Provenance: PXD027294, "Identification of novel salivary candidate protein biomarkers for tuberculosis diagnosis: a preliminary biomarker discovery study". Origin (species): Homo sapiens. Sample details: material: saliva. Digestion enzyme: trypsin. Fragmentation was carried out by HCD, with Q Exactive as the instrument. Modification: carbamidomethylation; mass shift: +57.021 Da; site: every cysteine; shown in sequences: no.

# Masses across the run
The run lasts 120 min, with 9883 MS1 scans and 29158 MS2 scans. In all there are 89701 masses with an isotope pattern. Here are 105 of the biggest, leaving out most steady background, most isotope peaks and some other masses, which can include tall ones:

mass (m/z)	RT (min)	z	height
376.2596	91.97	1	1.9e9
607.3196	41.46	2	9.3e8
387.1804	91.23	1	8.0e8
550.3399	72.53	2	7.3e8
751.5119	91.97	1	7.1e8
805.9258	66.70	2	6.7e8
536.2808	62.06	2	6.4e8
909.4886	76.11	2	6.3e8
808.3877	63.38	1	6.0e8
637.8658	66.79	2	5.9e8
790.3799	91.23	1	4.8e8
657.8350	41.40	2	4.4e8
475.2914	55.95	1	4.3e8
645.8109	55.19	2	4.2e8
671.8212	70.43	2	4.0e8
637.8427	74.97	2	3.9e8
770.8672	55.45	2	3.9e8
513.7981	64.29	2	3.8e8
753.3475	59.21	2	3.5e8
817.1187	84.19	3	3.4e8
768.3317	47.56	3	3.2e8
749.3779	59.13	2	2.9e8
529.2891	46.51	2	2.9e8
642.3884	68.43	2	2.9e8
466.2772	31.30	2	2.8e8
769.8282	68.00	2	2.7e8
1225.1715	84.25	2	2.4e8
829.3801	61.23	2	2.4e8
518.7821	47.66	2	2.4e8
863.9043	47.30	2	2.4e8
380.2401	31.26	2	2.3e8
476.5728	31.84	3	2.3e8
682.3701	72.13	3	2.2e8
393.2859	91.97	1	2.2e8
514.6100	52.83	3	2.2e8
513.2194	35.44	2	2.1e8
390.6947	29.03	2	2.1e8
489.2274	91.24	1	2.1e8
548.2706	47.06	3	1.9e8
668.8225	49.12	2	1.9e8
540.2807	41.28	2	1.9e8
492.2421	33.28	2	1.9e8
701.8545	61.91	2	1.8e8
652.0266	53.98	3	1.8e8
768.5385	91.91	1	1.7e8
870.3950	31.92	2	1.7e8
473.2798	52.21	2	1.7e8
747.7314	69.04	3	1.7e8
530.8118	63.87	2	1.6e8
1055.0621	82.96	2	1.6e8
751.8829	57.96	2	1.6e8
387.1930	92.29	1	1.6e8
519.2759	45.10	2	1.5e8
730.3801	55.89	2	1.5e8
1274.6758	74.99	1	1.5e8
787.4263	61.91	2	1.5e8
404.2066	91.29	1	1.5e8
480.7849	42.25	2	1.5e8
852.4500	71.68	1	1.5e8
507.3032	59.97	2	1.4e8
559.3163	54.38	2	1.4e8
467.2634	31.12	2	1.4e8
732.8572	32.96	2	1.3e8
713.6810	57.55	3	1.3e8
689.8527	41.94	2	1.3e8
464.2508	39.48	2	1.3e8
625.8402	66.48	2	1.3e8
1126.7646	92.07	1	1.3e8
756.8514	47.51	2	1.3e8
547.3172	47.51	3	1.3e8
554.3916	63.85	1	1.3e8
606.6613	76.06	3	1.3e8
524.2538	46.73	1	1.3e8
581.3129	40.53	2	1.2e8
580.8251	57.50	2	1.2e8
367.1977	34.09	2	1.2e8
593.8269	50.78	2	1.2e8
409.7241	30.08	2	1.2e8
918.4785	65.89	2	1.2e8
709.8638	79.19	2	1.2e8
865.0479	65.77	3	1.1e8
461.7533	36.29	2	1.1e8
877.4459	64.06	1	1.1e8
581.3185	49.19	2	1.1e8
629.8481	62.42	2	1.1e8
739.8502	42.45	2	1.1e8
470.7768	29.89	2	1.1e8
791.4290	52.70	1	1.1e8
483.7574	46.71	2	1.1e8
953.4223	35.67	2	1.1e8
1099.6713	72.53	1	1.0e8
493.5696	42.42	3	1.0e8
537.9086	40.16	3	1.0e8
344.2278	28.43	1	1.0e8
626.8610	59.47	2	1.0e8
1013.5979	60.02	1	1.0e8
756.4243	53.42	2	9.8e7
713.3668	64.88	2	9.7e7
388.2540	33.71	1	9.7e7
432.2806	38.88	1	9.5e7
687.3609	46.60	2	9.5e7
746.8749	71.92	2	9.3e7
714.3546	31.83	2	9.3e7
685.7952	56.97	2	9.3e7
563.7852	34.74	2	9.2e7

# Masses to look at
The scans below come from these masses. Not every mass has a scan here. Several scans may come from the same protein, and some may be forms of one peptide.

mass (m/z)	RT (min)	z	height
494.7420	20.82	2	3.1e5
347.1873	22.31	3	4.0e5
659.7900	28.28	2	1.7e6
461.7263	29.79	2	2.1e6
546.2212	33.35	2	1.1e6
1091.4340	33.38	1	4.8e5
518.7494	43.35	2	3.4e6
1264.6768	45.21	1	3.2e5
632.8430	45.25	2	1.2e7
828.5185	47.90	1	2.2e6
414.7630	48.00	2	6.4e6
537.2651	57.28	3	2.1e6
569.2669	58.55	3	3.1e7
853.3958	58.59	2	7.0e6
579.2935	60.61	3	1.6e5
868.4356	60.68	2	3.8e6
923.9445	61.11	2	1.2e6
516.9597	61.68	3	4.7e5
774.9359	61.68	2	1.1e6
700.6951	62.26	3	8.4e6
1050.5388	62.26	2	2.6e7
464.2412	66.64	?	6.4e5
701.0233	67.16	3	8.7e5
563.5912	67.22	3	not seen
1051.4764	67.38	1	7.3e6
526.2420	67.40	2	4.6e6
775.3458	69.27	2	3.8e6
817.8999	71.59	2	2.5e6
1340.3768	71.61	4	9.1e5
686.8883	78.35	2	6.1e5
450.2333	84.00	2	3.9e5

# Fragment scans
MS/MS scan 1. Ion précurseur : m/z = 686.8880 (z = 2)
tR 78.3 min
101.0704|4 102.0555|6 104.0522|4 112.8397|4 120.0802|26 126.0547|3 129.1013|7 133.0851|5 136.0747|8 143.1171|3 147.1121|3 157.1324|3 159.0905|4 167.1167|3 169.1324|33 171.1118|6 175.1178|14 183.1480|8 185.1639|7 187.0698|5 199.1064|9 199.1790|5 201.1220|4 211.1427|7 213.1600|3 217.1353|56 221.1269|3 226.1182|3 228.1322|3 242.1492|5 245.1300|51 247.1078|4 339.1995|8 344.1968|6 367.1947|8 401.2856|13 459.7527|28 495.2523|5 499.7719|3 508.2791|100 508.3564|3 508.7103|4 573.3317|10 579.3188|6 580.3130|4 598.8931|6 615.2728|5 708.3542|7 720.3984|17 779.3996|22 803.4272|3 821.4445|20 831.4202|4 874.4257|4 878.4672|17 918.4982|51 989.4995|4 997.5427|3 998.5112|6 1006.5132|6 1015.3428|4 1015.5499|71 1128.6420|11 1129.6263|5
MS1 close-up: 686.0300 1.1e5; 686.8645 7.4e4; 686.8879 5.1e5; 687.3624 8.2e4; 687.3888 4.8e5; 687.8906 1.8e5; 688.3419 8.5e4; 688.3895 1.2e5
Candidate peptides:
* LMLPPTFGDLLR (prob. 99%)
Protein: Cocaine esterase (CES2, O00748)
Matched peaks:
104.0522  immonium M
120.0802  immonium F
171.1118  internal-PT-CO
175.1178  y(1)
183.1480  internal-LP-CO
199.1064  internal-PT
211.1427  internal-LP
217.1353  a(2)
245.1300  b(2)
401.2856  y(3)
459.7527  y(8)²⁺
508.2791  y(9)²⁺
573.3317  y(5)
615.2728  internal-PPTFGD
720.3984  y(6)
821.4445  y(7)
918.4982  y(8)
997.5427  y(9)-H2O
1015.5499  y(9)
1128.6420  y(10)

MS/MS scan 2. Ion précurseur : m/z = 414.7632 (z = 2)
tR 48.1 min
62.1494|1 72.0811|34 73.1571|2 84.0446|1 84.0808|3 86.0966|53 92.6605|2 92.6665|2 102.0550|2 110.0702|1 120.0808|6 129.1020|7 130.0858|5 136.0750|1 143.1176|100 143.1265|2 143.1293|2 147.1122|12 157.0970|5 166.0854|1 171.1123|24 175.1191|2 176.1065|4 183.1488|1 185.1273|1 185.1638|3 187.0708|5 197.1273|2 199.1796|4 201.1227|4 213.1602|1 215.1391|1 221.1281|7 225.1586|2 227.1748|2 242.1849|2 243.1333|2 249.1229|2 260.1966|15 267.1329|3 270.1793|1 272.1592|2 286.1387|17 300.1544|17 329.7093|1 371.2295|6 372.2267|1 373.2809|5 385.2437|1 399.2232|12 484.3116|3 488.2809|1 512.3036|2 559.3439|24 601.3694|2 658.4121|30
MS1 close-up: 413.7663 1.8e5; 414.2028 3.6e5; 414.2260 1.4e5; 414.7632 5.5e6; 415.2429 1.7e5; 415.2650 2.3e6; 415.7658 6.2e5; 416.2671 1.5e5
Candidate peptides:
* GLVGEIIK (prob. 98%)
Protein: Nucleoside diphosphate kinase A (NME1, P15531) (or a close relative)
Matched peaks:
72.0811  immonium V
84.0446  immonium E-H2O
84.0808  immonium K-NH3
86.0966  immonium L/I
102.0550  immonium E
129.1020  y(1)-H2O
130.0858  y(1)-NH3
143.1176  a(2)
147.1122  y(1)
157.0970  internal-VG
171.1123  b(2)
185.1638  internal-LV-CO
187.0708  internal-GE
199.1796  internal-II-CO
213.1602  internal-LV
215.1391  internal-EI-CO
227.1748  internal-II
242.1849  a(3)
243.1333  internal-EI
260.1966  y(2)
270.1793  b(3)
286.1387  internal-VGE
300.1544  internal-GEI
329.7093  y(6)²⁺
373.2809  y(3)
399.2232  internal-LVGE
484.3116  y(4)-H2O
559.3439  y(5)
658.4121  y(6)

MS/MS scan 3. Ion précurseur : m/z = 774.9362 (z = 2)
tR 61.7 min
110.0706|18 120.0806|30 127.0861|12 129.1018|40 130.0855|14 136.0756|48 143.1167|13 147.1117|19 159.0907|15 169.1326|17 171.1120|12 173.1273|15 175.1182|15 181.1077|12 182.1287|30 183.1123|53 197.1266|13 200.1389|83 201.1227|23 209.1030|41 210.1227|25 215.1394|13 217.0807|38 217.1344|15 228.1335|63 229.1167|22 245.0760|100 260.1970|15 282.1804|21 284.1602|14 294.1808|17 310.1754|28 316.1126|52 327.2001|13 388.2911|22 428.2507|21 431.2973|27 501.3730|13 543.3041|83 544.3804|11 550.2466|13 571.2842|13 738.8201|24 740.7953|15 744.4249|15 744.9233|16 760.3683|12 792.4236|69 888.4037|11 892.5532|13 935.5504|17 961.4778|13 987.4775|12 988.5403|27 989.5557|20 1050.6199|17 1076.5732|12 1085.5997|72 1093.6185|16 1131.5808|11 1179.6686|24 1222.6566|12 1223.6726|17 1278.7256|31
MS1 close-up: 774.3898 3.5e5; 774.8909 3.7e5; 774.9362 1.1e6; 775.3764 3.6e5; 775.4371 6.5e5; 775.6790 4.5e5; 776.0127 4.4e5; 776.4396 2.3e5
Candidate peptides:
* QVVESAYEVIK(carb)LK (prob. 90%)
Protein: L-lactate dehydrogenase A chain (LDHA, P00338)
Matched peaks:
129.1018  y(1)-H2O
130.0855  y(1)-NH3
136.0756  immonium Y
147.1117  y(1)
200.1389  a(2)
210.1227  b(2)-H2O
228.1335  b(2)
260.1970  y(2)
310.1754  b(3)-NH3
327.2001  b(3)
431.2973  y(3)
544.3804  y(4)
888.4037  b(8)-H2O
935.5504  y(7)
987.4775  b(9)-H2O
989.5557  y(8)-NH3
1093.6185  y(9)
1222.6566  y(10)

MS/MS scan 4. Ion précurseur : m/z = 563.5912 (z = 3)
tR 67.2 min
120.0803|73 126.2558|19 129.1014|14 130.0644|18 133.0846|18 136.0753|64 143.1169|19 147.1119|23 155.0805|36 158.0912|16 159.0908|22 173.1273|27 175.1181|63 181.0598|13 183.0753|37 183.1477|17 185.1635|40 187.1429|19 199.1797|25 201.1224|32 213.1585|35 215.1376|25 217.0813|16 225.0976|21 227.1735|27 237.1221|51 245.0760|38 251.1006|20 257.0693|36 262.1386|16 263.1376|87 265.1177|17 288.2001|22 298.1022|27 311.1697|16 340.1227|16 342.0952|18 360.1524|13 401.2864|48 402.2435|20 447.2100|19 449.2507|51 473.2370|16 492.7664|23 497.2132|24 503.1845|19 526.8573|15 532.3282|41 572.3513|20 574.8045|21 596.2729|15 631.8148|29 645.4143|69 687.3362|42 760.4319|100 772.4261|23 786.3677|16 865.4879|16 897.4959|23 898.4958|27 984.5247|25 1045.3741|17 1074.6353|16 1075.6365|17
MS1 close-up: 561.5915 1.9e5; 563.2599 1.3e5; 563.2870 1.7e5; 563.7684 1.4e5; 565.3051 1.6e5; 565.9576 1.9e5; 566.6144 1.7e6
Candidate peptides:
* (pyro)-QADEDYSHDLMLLR (prob. 99%)
Protein: Kallikrein-1 (KLK1, P06870)
Matched peaks:
136.0753  immonium Y
155.0805  a(2)
158.0912  y(1)-NH3
175.1181  y(1)
183.0753  b(2)
288.2001  y(2)
298.1022  b(3)
340.1227  internal-SHD
401.2864  y(3)
449.2507  y(7)²⁺
492.7664  y(8)²⁺
497.2132  internal-HDLM
503.1845  internal-DYSH
532.3282  y(4)
631.8148  y(10)²⁺
645.4143  y(5)
687.3362  y(11)-H2O²⁺
760.4319  y(6)
897.4959  y(7)
898.4958  y(7) iso1
984.5247  y(8)

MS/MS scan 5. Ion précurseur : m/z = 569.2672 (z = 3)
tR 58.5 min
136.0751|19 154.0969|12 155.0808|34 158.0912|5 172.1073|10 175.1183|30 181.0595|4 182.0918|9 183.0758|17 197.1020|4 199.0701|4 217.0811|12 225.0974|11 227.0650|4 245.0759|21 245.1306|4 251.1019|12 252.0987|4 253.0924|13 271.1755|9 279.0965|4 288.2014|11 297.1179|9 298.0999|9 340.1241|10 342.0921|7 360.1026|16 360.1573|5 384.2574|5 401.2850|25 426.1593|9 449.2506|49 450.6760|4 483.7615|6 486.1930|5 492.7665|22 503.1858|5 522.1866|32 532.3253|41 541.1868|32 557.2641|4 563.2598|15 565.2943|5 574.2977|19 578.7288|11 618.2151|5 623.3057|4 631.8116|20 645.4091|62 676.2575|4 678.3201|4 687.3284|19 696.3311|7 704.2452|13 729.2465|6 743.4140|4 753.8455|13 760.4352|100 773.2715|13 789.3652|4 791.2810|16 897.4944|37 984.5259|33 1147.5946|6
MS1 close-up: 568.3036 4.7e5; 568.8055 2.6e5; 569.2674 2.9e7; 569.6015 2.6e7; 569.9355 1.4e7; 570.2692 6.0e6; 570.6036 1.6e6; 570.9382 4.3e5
Relative to scan 4, this peptide measures about 17.03 Da heavier. The peaks in common include that scan's y(4), y(5), y(6), y(7), y(7)²⁺, y(8), y(8)²⁺ and y(10)²⁺.
Candidate peptides:
* QADEDYSHDLMLLR (prob. 99%)
Protein: Kallikrein-1 (KLK1, P06870)
Matched peaks:
136.0751  immonium Y
158.0912  y(1)-NH3
172.1073  a(2)
175.1183  y(1)
182.0918  b(2)-H2O
183.0758  b(2)-NH3
197.1020  internal-SH-CO
217.0811  internal-DE-CO
225.0974  internal-SH
227.0650  internal-DE-H2O
245.0759  internal-DE
245.1306  internal-LM
251.1019  internal-YS
253.0924  internal-HD
271.1755  y(2)-NH3
279.0965  internal-DY
288.2014  y(2)
297.1179  b(3)-H2O
298.0999  b(3)-NH3
340.1241  internal-SHD
342.0921  internal-DED-H2O
360.1026  internal-DED
360.1573  internal-DLM
384.2574  y(3)-NH3
401.2850  y(3)
426.1593  b(4)-H2O
449.2506  y(7)²⁺
483.7615  y(8)-H2O²⁺
492.7665  y(8)²⁺
503.1858  internal-DYSH
522.1866  b(9)-H2O²⁺
532.3253  y(4)
541.1868  b(5)-H2O
563.2598  parent-H2O³⁺
565.2943  y(9)-H2O²⁺
574.2977  y(9)²⁺
578.7288  b(10)-H2O²⁺
631.8116  y(10)²⁺
645.4091  y(5)
687.3284  y(11)-H2O²⁺
696.3311  y(11)²⁺
704.2452  b(6)-H2O
743.4140  y(6)-NH3
753.8455  y(12)²⁺
760.4352  y(6)
789.3652  y(13)²⁺
791.2810  b(7)-H2O
897.4944  y(7)
984.5259  y(8)
1147.5946  y(9)

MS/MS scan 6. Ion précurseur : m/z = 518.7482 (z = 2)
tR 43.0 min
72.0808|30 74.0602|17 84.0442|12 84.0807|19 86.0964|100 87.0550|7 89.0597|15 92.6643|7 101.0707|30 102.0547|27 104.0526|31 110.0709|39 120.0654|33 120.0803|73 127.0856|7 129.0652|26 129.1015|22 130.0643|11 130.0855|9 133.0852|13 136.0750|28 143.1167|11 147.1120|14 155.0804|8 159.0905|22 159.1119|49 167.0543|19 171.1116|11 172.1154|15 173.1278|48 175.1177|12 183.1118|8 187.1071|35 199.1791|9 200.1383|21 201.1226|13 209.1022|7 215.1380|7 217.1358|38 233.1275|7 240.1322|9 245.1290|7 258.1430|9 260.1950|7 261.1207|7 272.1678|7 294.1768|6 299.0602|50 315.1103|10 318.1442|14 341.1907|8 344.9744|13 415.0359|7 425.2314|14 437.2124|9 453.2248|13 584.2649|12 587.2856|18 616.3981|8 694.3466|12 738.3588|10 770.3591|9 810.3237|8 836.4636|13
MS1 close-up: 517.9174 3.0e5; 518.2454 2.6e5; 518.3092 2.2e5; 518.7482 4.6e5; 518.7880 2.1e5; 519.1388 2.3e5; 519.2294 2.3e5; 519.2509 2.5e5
Candidate peptides:
* MAHLMMFR (prob. 90%)
Protein: Zinc finger protein 790 (ZNF790, Q6PG37)
Matched peaks:
86.0964  immonium L/I
104.0526  immonium M
110.0709  immonium H
120.0803  immonium F
175.1177  y(1)
425.2314  a(4)
453.2248  b(4)
584.2649  b(5)

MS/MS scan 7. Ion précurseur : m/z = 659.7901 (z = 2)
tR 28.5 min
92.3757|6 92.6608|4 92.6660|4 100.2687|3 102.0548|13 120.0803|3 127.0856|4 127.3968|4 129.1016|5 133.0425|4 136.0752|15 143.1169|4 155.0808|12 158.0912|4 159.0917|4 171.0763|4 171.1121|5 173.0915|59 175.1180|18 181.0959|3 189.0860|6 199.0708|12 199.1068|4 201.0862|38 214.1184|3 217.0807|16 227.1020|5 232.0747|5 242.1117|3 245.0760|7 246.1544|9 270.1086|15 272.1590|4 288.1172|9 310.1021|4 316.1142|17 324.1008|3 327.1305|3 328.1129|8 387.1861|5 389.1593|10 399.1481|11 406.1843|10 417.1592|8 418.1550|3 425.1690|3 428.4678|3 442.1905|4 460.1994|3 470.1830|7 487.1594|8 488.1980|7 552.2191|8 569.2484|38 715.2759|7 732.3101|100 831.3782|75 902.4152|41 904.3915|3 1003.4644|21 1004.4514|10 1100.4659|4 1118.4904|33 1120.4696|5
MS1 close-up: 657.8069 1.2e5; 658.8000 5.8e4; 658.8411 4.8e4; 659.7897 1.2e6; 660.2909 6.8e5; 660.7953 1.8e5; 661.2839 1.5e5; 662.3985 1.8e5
Candidate peptides:
* AEDTAVYYCAR (prob. 99%)
Protein: Immunoglobulin alpha-2 heavy chain (P0DOX2) (or a close relative)
Matched peaks:
102.0548  immonium E
133.0425  immonium C(cam)
136.0752  immonium Y
143.1169  internal-AV-CO
158.0912  y(1)-NH3
171.1121  internal-AV
173.0915  a(2)
175.1180  y(1)
189.0860  internal-DT-CO
199.0708  internal-DT-H2O
201.0862  b(2)
217.0807  internal-DT
232.0747  internal-CA
245.0760  internal-ED
246.1544  y(2)
272.1590  internal-TAV
288.1172  a(3)
316.1142  b(3)
324.1008  internal-YC
327.1305  internal-YY
387.1861  internal-DTAV
389.1593  y(3)-NH3
399.1481  b(4)-H2O
406.1843  y(3)
417.1592  b(4)
460.1994  a(5)
470.1830  b(5)-H2O
487.1594  internal-YYC
488.1980  b(5)
552.2191  y(4)-NH3
569.2484  y(4)
732.3101  y(5)
831.3782  y(6)
902.4152  y(7)
1003.4644  y(8)
1118.4904  y(9)

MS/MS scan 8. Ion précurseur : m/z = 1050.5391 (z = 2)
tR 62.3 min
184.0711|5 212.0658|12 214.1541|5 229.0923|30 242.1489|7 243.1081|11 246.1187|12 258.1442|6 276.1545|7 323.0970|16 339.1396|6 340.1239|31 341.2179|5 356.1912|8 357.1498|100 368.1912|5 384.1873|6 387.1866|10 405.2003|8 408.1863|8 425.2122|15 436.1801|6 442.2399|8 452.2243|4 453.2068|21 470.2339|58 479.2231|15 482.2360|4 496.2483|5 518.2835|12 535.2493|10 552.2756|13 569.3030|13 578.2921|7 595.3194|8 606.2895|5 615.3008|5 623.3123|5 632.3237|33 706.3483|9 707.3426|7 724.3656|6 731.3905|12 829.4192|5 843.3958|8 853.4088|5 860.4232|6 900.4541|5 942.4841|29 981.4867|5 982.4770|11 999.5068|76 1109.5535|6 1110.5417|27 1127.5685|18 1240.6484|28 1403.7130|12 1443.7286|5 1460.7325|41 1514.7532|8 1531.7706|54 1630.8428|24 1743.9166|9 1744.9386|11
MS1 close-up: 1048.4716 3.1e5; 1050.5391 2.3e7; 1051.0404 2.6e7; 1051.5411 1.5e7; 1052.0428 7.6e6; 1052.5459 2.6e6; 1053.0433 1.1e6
Candidate peptides:
* NNQLVAGYLQGPNVNLEEK (prob. 99%)
Protein: Interleukin-1 receptor antagonist protein (IL1RN, P18510)
Matched peaks:
212.0658  b(2)-NH3
214.1541  internal-QL-CO
229.0923  b(2)
242.1489  internal-QL
243.1081  internal-NQ
258.1442  y(2)-H2O
276.1545  y(2)
339.1396  b(3)-H2O
340.1239  b(3)-NH3
341.2179  internal-QLV
356.1912  internal-NQL
357.1498  b(3)
368.1912  internal-GPNV
387.1866  y(3)-H2O
405.2003  y(3)
425.2122  internal-PNVN
442.2399  a(4)
452.2243  b(4)-H2O
453.2068  b(4)-NH3
470.2339  b(4)
518.2835  y(4)
552.2756  b(5)-NH3
569.3030  b(5)
615.3008  y(5)-NH3
623.3123  b(6)-NH3
632.3237  y(5)
731.3905  y(6)
843.3958  b(8)-NH3
860.4232  b(8)
942.4841  y(8)
982.4770  y(9)-NH3
999.5068  y(9)
1109.5535  y(10)-H2O
1110.5417  y(10)-NH3
1127.5685  y(10)
1240.6484  y(11)
1403.7130  y(12)
1460.7325  y(13)
1514.7532  y(14)-NH3
1531.7706  y(14)
1630.8428  y(15)
1743.9166  y(16)

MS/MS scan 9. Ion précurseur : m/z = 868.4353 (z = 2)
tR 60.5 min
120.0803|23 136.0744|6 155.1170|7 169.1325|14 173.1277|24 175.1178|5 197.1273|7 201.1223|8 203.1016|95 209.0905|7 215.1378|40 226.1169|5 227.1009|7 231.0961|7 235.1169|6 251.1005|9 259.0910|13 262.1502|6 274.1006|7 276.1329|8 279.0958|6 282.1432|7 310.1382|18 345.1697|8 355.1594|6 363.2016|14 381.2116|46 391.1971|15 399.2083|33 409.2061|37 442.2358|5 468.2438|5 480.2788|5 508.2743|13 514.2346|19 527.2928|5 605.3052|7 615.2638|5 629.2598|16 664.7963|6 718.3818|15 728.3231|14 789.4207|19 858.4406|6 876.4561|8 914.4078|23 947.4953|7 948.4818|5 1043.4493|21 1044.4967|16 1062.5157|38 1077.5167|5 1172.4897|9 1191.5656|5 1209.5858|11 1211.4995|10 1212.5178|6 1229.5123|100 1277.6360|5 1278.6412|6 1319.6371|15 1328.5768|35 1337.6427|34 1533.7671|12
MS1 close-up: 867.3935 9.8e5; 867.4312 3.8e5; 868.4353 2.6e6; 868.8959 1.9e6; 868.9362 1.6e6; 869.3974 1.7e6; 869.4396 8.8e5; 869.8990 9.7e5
Candidate peptides:
* HPQELLASADFQPVPS (prob. 99%)
Protein: Cocaine esterase (CES2, O00748)
Matched peaks:
120.0803  immonium F
203.1016  y(2)
235.1169  b(2)
274.1006  internal-SAD
345.1697  b(3)-H2O
355.1594  internal-PQE
381.2116  y(4)-H2O
468.2438  internal-PQEL
605.3052  b(5)
718.3818  b(6)
789.4207  b(7)
858.4406  b(8)-H2O
876.4561  b(8)
947.4953  b(9)
1044.4967  b(10)-H2O
1062.5157  b(10)
1191.5656  b(11)-H2O
1209.5858  b(11)
1319.6371  b(12)-H2O
1337.6427  b(12)
1533.7671  b(14)

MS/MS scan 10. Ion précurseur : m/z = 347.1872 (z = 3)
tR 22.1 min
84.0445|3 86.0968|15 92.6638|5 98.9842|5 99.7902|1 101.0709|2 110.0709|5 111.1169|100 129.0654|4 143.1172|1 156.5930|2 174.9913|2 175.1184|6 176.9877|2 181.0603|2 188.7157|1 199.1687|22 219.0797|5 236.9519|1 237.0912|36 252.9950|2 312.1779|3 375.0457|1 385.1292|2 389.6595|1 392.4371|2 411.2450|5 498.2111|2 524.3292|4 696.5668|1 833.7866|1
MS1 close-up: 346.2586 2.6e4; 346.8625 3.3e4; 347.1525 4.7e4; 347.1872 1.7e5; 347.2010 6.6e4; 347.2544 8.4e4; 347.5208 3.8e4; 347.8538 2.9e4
Candidate peptides:
* QCGGILVHR (prob. 85%)
* other (prob. 15%)
Protein: Kallikrein-1 (KLK1, P06870)
Matched peaks:
84.0445  immonium Q-NH3
86.0968  immonium L/I
101.0709  a(1)
110.0709  immonium H
156.5930  y(2)²⁺
175.1184  y(1)
312.1779  y(2)
385.1292  b(4)-H2O
411.2450  y(3)
498.2111  b(5)-H2O
524.3292  y(4)

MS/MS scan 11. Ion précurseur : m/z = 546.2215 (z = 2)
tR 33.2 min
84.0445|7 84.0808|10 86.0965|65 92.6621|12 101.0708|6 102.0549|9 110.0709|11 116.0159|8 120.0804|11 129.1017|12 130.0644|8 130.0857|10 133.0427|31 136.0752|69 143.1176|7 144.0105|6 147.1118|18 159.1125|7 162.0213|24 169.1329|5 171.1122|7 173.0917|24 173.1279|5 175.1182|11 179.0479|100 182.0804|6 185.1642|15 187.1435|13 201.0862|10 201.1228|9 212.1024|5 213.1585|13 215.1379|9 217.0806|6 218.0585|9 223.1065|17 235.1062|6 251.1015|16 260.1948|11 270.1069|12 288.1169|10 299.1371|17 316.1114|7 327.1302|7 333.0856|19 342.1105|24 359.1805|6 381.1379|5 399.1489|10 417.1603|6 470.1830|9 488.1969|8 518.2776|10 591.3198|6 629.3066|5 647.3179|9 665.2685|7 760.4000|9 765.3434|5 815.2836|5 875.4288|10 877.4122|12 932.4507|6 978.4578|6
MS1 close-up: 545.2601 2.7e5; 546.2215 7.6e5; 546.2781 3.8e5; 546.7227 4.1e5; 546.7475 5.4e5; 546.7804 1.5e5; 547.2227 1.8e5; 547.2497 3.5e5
Relative to scan 7, the neutral mass is about 227.14 Da lighter. Shared peaks include scan 7's b(2), b(3), b(4) and b(5). Shifted by that mass: that scan's y(3) to 179.0479 (y(1) here), y(4) to 342.1105 (y(2) here).
Candidate peptides:
* AEDTAVYYC (prob. 99%)
Protein: Immunoglobulin alpha-2 heavy chain (P0DOX2) (or a close relative)
Matched peaks:
84.0445  immonium E-H2O
102.0549  immonium E
133.0427  immonium C(cam)
136.0752  immonium Y
173.0917  a(2)
179.0479  y(1)
201.0862  b(2)
288.1169  a(3)
316.1114  b(3)
342.1105  y(2)
399.1489  b(4)-H2O
417.1603  b(4)
470.1830  b(5)-H2O
488.1969  b(5)

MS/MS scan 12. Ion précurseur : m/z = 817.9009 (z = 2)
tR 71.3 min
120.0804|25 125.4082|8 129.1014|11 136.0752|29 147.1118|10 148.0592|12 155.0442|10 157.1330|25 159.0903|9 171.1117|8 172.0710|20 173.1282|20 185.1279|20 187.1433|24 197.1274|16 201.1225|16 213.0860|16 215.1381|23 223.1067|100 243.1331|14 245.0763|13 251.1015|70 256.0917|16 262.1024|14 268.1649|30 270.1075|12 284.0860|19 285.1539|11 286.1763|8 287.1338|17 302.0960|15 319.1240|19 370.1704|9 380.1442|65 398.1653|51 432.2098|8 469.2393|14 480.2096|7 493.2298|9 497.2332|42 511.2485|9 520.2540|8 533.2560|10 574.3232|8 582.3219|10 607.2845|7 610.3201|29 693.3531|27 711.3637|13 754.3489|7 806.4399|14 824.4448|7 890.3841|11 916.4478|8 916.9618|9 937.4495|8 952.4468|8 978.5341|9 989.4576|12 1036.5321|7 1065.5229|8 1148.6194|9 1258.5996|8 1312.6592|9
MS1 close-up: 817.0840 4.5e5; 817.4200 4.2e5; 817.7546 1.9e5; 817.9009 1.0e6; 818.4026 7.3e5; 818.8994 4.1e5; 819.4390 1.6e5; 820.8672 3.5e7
Candidate peptides:
* SYELPDGQVITIGNE (prob. 99%)
Protein: Actin, cytoplasmic 2 (ACTG1, P63261) (or a close relative)
Matched peaks:
136.0752  immonium Y
148.0592  y(1)
223.1067  a(2)
245.0763  y(2)-NH3
251.1015  b(2)
262.1024  y(2)
270.1075  internal-PDG
285.1539  internal-GQV
302.0960  y(3)-NH3
319.1240  y(3)
380.1442  b(3)
398.1653  internal-PDGQ
432.2098  y(4)
493.2298  b(4)
497.2332  internal-PDGQV
533.2560  y(5)
610.3201  internal-PDGQVI
890.3841  b(8)
989.4576  b(9)

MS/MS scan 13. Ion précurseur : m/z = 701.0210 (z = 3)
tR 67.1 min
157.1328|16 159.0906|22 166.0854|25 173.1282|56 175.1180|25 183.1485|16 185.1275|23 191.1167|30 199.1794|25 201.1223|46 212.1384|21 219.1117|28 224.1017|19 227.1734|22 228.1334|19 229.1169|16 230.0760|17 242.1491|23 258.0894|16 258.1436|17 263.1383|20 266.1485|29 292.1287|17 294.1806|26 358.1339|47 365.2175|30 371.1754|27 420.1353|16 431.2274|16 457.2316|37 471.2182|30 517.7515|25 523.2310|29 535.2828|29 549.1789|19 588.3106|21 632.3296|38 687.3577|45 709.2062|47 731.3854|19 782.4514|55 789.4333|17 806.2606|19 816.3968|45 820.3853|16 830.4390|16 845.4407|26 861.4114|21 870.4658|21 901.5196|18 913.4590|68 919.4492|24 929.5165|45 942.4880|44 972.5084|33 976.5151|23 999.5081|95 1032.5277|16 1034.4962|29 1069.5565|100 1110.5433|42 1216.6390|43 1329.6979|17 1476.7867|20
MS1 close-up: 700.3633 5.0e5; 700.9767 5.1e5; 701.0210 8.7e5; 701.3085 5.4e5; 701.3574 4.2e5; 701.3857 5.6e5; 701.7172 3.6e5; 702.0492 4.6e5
Relative to scan 8, the neutral mass is about 0.98 Da heavier. Recurring here: that scan's y(5), y(6), y(8) and y(9). Shifted by that mass: scan 8's b(2) to 230.0760, b(3) to 358.1339, b(4) to 471.2182, b(8) to 861.4114.
Candidate peptides:
* N(deam)NQLVAGYLQGPNVNLEEK (prob. 55%)
* NN(deam)QLVAGYLQGPNVNLEEK (prob. 45%)
Protein: Interleukin-1 receptor antagonist protein (IL1RN, P18510)
Matched peaks, taking the likeliest candidate:
228.1334  internal-VAG
230.0760  b(2)
258.1436  y(2)-H2O
292.1287  internal-AGY
358.1339  b(3)
471.2182  b(4)
632.3296  y(5)
731.3854  y(6)
845.4407  y(7)
861.4114  b(8)
942.4880  y(8)
999.5081  y(9)
1110.5433  y(10)-NH3

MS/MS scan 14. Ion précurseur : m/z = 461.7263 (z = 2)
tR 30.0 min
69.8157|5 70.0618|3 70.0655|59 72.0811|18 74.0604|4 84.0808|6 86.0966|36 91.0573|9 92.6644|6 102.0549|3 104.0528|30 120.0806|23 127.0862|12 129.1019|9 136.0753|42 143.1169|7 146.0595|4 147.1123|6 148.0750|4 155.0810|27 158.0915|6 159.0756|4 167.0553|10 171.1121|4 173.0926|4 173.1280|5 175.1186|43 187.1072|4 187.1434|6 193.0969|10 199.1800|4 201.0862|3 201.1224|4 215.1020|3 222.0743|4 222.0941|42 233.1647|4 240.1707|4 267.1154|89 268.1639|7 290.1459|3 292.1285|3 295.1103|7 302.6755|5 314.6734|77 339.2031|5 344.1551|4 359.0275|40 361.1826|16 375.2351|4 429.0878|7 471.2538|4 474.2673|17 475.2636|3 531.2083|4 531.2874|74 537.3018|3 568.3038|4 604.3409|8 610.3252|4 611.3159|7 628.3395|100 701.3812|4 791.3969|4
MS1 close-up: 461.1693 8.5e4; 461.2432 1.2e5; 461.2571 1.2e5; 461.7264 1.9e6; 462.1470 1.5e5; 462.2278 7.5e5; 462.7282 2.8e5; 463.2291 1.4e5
Candidate peptides:
* MYPGIADR (prob. 99%)
Protein: Actin, cytoplasmic 2 (ACTG1, P63261) (or a close relative)
Matched peaks:
70.0655  immonium P
86.0966  immonium L/I
104.0528  immonium M
127.0862  internal-PG-CO
136.0753  immonium Y
143.1169  internal-GI-CO
155.0810  internal-PG
158.0915  y(1)-NH3
171.1121  internal-GI
175.1186  y(1)
267.1154  a(2)
268.1639  internal-PGI
290.1459  y(2)
295.1103  b(2)
314.6734  y(6)²⁺
339.2031  internal-PGIA
344.1551  y(3)-NH3
361.1826  y(3)
474.2673  y(4)
531.2874  y(5)
610.3252  y(6)-H2O
611.3159  y(6)-NH3
628.3395  y(6)
791.3969  y(7)

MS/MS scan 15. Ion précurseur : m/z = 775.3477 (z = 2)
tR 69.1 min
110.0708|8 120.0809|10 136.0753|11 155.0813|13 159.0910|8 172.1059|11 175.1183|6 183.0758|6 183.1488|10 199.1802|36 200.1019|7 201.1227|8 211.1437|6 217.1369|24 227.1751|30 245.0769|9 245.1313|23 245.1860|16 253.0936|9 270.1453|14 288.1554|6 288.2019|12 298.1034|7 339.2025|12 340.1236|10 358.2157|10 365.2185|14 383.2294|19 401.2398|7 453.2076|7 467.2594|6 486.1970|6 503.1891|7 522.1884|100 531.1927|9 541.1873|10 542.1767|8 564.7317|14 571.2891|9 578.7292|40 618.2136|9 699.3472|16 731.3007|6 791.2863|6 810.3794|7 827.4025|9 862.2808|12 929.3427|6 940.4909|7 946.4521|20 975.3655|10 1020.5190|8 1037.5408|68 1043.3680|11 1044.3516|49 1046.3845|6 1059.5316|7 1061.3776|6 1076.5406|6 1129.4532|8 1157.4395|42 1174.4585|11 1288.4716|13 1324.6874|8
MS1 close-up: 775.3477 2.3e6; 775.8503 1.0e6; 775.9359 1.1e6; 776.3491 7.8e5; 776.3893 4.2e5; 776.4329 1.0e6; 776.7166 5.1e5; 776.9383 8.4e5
Candidate peptides:
* QADEDYSHDLMLL (prob. 75%)
* other (prob. 25%)
Protein: Kallikrein-1 (KLK1, P06870), if the peptide is right
Matched peaks:
110.0708  immonium H
136.0753  immonium Y
172.1059  a(2)
183.0758  b(2)-NH3
200.1019  b(2)
217.1369  internal-LM-CO
227.1751  y(2)-H2O
245.0769  internal-DE
245.1313  internal-LM
245.1860  y(2)
253.0936  internal-HD
298.1034  b(3)-NH3
340.1236  internal-SHD
358.2157  y(3)-H2O
453.2076  internal-SHDL
503.1891  internal-DYSH
522.1884  b(9)-H2O²⁺
531.1927  b(9)²⁺
541.1873  b(5)-H2O
542.1767  b(5)-NH3
578.7292  b(10)-H2O²⁺
791.2863  b(7)-H2O
1043.3680  b(9)-H2O
1044.3516  b(9)-NH3
1061.3776  b(9)
1157.4395  b(10)-NH3
1174.4585  b(10)
1288.4716  b(11)-NH3

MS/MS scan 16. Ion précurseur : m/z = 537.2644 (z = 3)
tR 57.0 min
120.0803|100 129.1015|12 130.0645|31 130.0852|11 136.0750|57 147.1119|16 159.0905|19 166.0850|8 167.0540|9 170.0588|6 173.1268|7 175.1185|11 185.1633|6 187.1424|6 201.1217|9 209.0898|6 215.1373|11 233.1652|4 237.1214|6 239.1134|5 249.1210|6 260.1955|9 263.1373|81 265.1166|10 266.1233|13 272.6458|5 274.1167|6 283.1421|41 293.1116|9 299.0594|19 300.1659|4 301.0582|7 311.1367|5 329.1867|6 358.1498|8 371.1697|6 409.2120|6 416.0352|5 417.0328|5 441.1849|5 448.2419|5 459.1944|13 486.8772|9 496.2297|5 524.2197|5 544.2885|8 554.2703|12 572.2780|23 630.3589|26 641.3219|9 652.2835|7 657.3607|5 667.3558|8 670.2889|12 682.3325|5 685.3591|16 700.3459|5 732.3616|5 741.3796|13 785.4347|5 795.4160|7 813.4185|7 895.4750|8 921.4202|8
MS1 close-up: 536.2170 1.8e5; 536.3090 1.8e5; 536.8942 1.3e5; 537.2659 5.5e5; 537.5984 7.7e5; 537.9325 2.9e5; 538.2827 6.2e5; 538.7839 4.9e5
Candidate peptides:
* FYEFQHQPSWLK (prob. 80%)
* other (prob. 20%)
Protein: Cocaine esterase (CES2, O00748), if the peptide is right
Matched peaks:
120.0803  immonium F
129.1015  y(1)-H2O
130.0852  y(1)-NH3
136.0750  immonium Y
147.1119  y(1)
159.0905  immonium W
260.1955  y(2)
283.1421  a(2)
311.1367  b(2)
371.1697  internal-PSW
448.2419  y(7)²⁺
630.3589  y(5)
641.3219  y(10)-H2O²⁺
895.4750  y(7)

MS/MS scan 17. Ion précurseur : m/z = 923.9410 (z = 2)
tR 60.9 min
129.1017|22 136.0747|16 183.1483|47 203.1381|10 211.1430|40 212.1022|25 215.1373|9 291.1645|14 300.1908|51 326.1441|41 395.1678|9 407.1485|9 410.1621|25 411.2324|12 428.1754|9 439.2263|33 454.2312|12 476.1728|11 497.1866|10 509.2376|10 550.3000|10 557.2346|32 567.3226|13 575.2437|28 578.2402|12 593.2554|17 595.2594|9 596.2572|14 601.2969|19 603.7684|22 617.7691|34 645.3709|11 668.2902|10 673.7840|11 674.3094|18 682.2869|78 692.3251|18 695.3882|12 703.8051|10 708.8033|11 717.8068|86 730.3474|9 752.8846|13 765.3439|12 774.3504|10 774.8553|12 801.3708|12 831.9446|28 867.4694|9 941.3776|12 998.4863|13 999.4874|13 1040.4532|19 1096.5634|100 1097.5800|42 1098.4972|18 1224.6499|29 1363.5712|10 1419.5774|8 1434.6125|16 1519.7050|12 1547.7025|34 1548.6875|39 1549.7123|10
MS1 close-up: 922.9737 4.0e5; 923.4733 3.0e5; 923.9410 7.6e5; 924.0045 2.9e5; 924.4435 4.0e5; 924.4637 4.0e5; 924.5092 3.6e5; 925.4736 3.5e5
Candidate peptides:
* KGETFSCMVGHEALPLA (prob. 85%)
* other (prob. 15%)
Protein: Immunoglobulin alpha-2 heavy chain (P0DOX2) (or a close relative)
Matched peaks:
203.1381  y(2)
300.1908  y(3)
395.1678  internal-GHEA
617.7691  b(11)²⁺
673.7840  b(12)-NH3²⁺
682.2869  b(12)²⁺
708.8033  b(13)-H2O²⁺
717.8068  b(13)²⁺
765.3439  b(14)-H2O²⁺
774.3504  b(14)²⁺
774.8553  b(14)²⁺ iso1
941.3776  b(8)
1040.4532  b(9)
1363.5712  b(12)
1434.6125  b(13)
1519.7050  a(14)
1547.7025  b(14)

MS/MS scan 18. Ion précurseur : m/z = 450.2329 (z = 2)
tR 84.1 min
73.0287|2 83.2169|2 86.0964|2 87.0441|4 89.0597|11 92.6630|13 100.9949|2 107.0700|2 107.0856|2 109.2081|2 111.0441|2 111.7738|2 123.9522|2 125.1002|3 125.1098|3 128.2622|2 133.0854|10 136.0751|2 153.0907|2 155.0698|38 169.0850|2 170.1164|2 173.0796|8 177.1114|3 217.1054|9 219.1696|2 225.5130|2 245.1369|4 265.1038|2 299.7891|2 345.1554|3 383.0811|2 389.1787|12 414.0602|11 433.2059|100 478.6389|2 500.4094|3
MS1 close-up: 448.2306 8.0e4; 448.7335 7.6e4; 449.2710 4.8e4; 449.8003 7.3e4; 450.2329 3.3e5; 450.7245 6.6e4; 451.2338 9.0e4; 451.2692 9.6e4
Candidate peptides: unidentified

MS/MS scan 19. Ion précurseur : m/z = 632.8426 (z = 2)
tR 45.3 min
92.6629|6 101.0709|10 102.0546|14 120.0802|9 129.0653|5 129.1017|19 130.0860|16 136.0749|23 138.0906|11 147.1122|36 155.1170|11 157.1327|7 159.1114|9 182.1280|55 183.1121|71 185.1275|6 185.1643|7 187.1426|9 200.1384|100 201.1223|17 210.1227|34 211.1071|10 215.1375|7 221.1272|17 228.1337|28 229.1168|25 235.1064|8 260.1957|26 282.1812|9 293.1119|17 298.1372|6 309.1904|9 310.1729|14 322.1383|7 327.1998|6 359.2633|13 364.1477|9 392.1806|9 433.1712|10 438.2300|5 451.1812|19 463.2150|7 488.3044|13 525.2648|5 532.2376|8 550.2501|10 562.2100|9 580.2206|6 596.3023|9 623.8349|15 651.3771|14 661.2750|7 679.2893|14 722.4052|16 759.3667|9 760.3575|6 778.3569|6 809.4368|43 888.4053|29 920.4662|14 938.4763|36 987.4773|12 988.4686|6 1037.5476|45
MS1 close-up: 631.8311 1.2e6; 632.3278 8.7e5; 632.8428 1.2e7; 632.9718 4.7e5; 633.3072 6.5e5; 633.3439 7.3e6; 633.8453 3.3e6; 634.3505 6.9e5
Compared with scan 3, this peptide measures about 284.19 Da lighter. Shared peaks include scan 3's b(2), b(3), y(1) and y(2). Moved by the same mass: that scan's y(9) to 809.4368 (y(7) here), y(10) to 938.4763 (y(8) here).
Candidate peptides:
* QVVESAYEVIK (prob. 99%)
Protein: L-lactate dehydrogenase A chain (LDHA, P00338)
Matched peaks:
101.0709  a(1)
102.0546  immonium E
129.1017  y(1)-H2O
130.0860  y(1)-NH3
136.0749  immonium Y
147.1122  y(1)
200.1384  a(2)
201.1223  internal-VE-CO
210.1227  b(2)-H2O
211.1071  b(2)-NH3
228.1337  b(2)
229.1168  internal-VE
235.1064  internal-AY
260.1957  y(2)
293.1119  internal-YE
309.1904  b(3)-H2O
310.1729  b(3)-NH3
322.1383  internal-SAY
327.1998  b(3)
359.2633  y(3)
364.1477  internal-AYE
392.1806  internal-YEV
438.2300  b(4)-H2O
451.1812  internal-ESAY
463.2150  internal-AYEV
488.3044  y(4)
525.2648  b(5)-H2O
596.3023  b(6)-H2O
623.8349  parent-H2O²⁺
722.4052  y(6)
759.3667  b(7)-H2O
809.4368  y(7)
888.4053  b(8)-H2O
920.4662  y(8)-H2O
938.4763  y(8)
987.4773  b(9)-H2O
1037.5476  y(9)

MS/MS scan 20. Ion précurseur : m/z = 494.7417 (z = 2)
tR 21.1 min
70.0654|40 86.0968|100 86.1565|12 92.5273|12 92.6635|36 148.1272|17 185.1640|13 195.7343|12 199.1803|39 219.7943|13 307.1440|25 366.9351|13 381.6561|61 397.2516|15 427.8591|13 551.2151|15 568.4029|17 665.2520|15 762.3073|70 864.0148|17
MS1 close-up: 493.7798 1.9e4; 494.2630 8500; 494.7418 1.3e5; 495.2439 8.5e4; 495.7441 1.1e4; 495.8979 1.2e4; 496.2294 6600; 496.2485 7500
Candidate peptides:
* ILPNDECK (prob. 99%)
Protein: Kallikrein-1 (KLK1, P06870)
Matched peaks:
70.0654  immonium P
86.0968  immonium L/I
199.1803  a(2)
307.1440  y(2)
381.6561  y(6)²⁺
551.2151  y(4)
665.2520  y(5)
762.3073  y(6)

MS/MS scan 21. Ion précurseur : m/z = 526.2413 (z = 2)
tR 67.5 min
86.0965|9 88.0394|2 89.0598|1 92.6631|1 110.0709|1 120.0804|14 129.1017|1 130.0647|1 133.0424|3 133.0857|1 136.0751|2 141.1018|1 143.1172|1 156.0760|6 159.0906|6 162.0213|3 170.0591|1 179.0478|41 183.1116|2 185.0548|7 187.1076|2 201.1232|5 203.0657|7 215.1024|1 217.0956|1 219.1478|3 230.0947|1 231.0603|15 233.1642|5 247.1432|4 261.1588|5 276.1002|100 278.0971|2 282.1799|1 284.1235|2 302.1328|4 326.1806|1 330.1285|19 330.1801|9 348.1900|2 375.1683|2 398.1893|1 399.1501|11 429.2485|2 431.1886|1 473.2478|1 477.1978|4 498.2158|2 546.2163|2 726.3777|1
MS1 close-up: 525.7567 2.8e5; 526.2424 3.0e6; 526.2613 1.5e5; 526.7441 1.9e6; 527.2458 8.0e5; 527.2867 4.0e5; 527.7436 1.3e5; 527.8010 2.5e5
Candidate peptides:
* DDVFLSVPC (prob. 99%)
Protein: L-lactate dehydrogenase A chain (LDHA, P00338)
Matched peaks:
86.0965  immonium L/I
88.0394  a(1)
120.0804  immonium F
133.0424  immonium C(cam)
179.0478  y(1)
183.1116  internal-LS-H2O
187.1076  internal-SV
201.1232  internal-LS
203.0657  a(2)
215.1024  internal-DV
219.1478  internal-VF-CO
231.0603  b(2)
233.1642  internal-FL-CO
247.1432  internal-VF
261.1588  internal-FL
276.1002  y(2)
302.1328  a(3)
330.1285  b(3)
330.1801  internal-FLS-H2O
348.1900  internal-FLS
375.1683  y(3)
477.1978  b(4)

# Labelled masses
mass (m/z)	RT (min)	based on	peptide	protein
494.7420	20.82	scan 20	ILPNDECK	KLK1
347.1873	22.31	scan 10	QCGGILVHR	KLK1
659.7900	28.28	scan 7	AEDTAVYYCAR	Immunoglobulin alpha-2 heavy chain (P0DOX2) (or a close relative)
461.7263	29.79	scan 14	MYPGIADR	ACTG1 (or a close relative)
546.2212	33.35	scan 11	AEDTAVYYC	Immunoglobulin alpha-2 heavy chain (P0DOX2) (or a close relative)
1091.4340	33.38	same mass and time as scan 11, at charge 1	AEDTAVYYC	Immunoglobulin alpha-2 heavy chain (P0DOX2) (or a close relative)
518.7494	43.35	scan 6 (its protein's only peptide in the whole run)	MAHLMMFR	ZNF790 (rests on one peptide)
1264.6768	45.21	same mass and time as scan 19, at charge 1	QVVESAYEVIK	LDHA
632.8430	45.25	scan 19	QVVESAYEVIK	LDHA
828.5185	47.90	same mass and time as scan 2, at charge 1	GLVGEIIK	NME1 (or a close relative)
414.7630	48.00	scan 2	GLVGEIIK	NME1 (or a close relative)
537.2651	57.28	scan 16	FYEFQHQPSWLK (uncertain)	CES2, if the peptide is right
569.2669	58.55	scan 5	QADEDYSHDLMLLR	KLK1
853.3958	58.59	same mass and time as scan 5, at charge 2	QADEDYSHDLMLLR	KLK1
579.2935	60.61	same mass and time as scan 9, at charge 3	HPQELLASADFQPVPS	CES2
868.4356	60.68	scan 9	HPQELLASADFQPVPS	CES2
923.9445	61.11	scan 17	KGETFSCMVGHEALPLA	Immunoglobulin alpha-2 heavy chain (P0DOX2) (or a close relative)
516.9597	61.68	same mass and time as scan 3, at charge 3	QVVESAYEVIK(carb)LK	LDHA
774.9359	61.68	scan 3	QVVESAYEVIK(carb)LK	LDHA
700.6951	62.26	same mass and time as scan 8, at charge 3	NNQLVAGYLQGPNVNLEEK	IL1RN
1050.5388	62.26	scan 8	NNQLVAGYLQGPNVNLEEK	IL1RN
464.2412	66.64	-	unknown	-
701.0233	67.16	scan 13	N(deam)NQLVAGYLQGPNVNLEEK (site uncertain)	IL1RN
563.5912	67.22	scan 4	(pyro)-QADEDYSHDLMLLR	KLK1
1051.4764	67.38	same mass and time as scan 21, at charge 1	DDVFLSVPC	LDHA
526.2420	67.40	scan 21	DDVFLSVPC	LDHA
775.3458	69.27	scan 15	QADEDYSHDLMLL (uncertain)	KLK1, if the peptide is right
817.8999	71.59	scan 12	SYELPDGQVITIGNE	ACTG1 (or a close relative)
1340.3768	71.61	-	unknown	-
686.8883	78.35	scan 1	LMLPPTFGDLLR	CES2
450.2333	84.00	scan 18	unknown	-

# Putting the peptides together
- Scans 1 and 9: 2 peptides of Cocaine esterase (CES2, O00748). These scans cover residues 322-337 and 379-390 of its 559 residues. Scan 16 may belong here too.
- Scans 3, 19 and 21: 3 peptides of L-lactate dehydrogenase A chain (LDHA, P00338). These scans cover residues 233-245 and 285-293 of its 332 residues.
- Scans 4, 5, 10 and 20: 3 peptides of Kallikrein-1 (KLK1, P06870). These scans cover residues 49-57, 112-125 and 179-186 of its 262 residues. Scan 15 may belong here too.
- Scans 7, 11 and 17: 3 peptides of Immunoglobulin alpha-2 heavy chain (P0DOX2). These scans cover residues 87-97 and 409-425 of its 455 residues. Each could also come from a close relative.
- Scans 12 and 14: 2 peptides of Actin, cytoplasmic 2 (ACTG1, P63261). These scans cover residues 239-253 and 305-312 of its 375 residues. Each could also come from a close relative.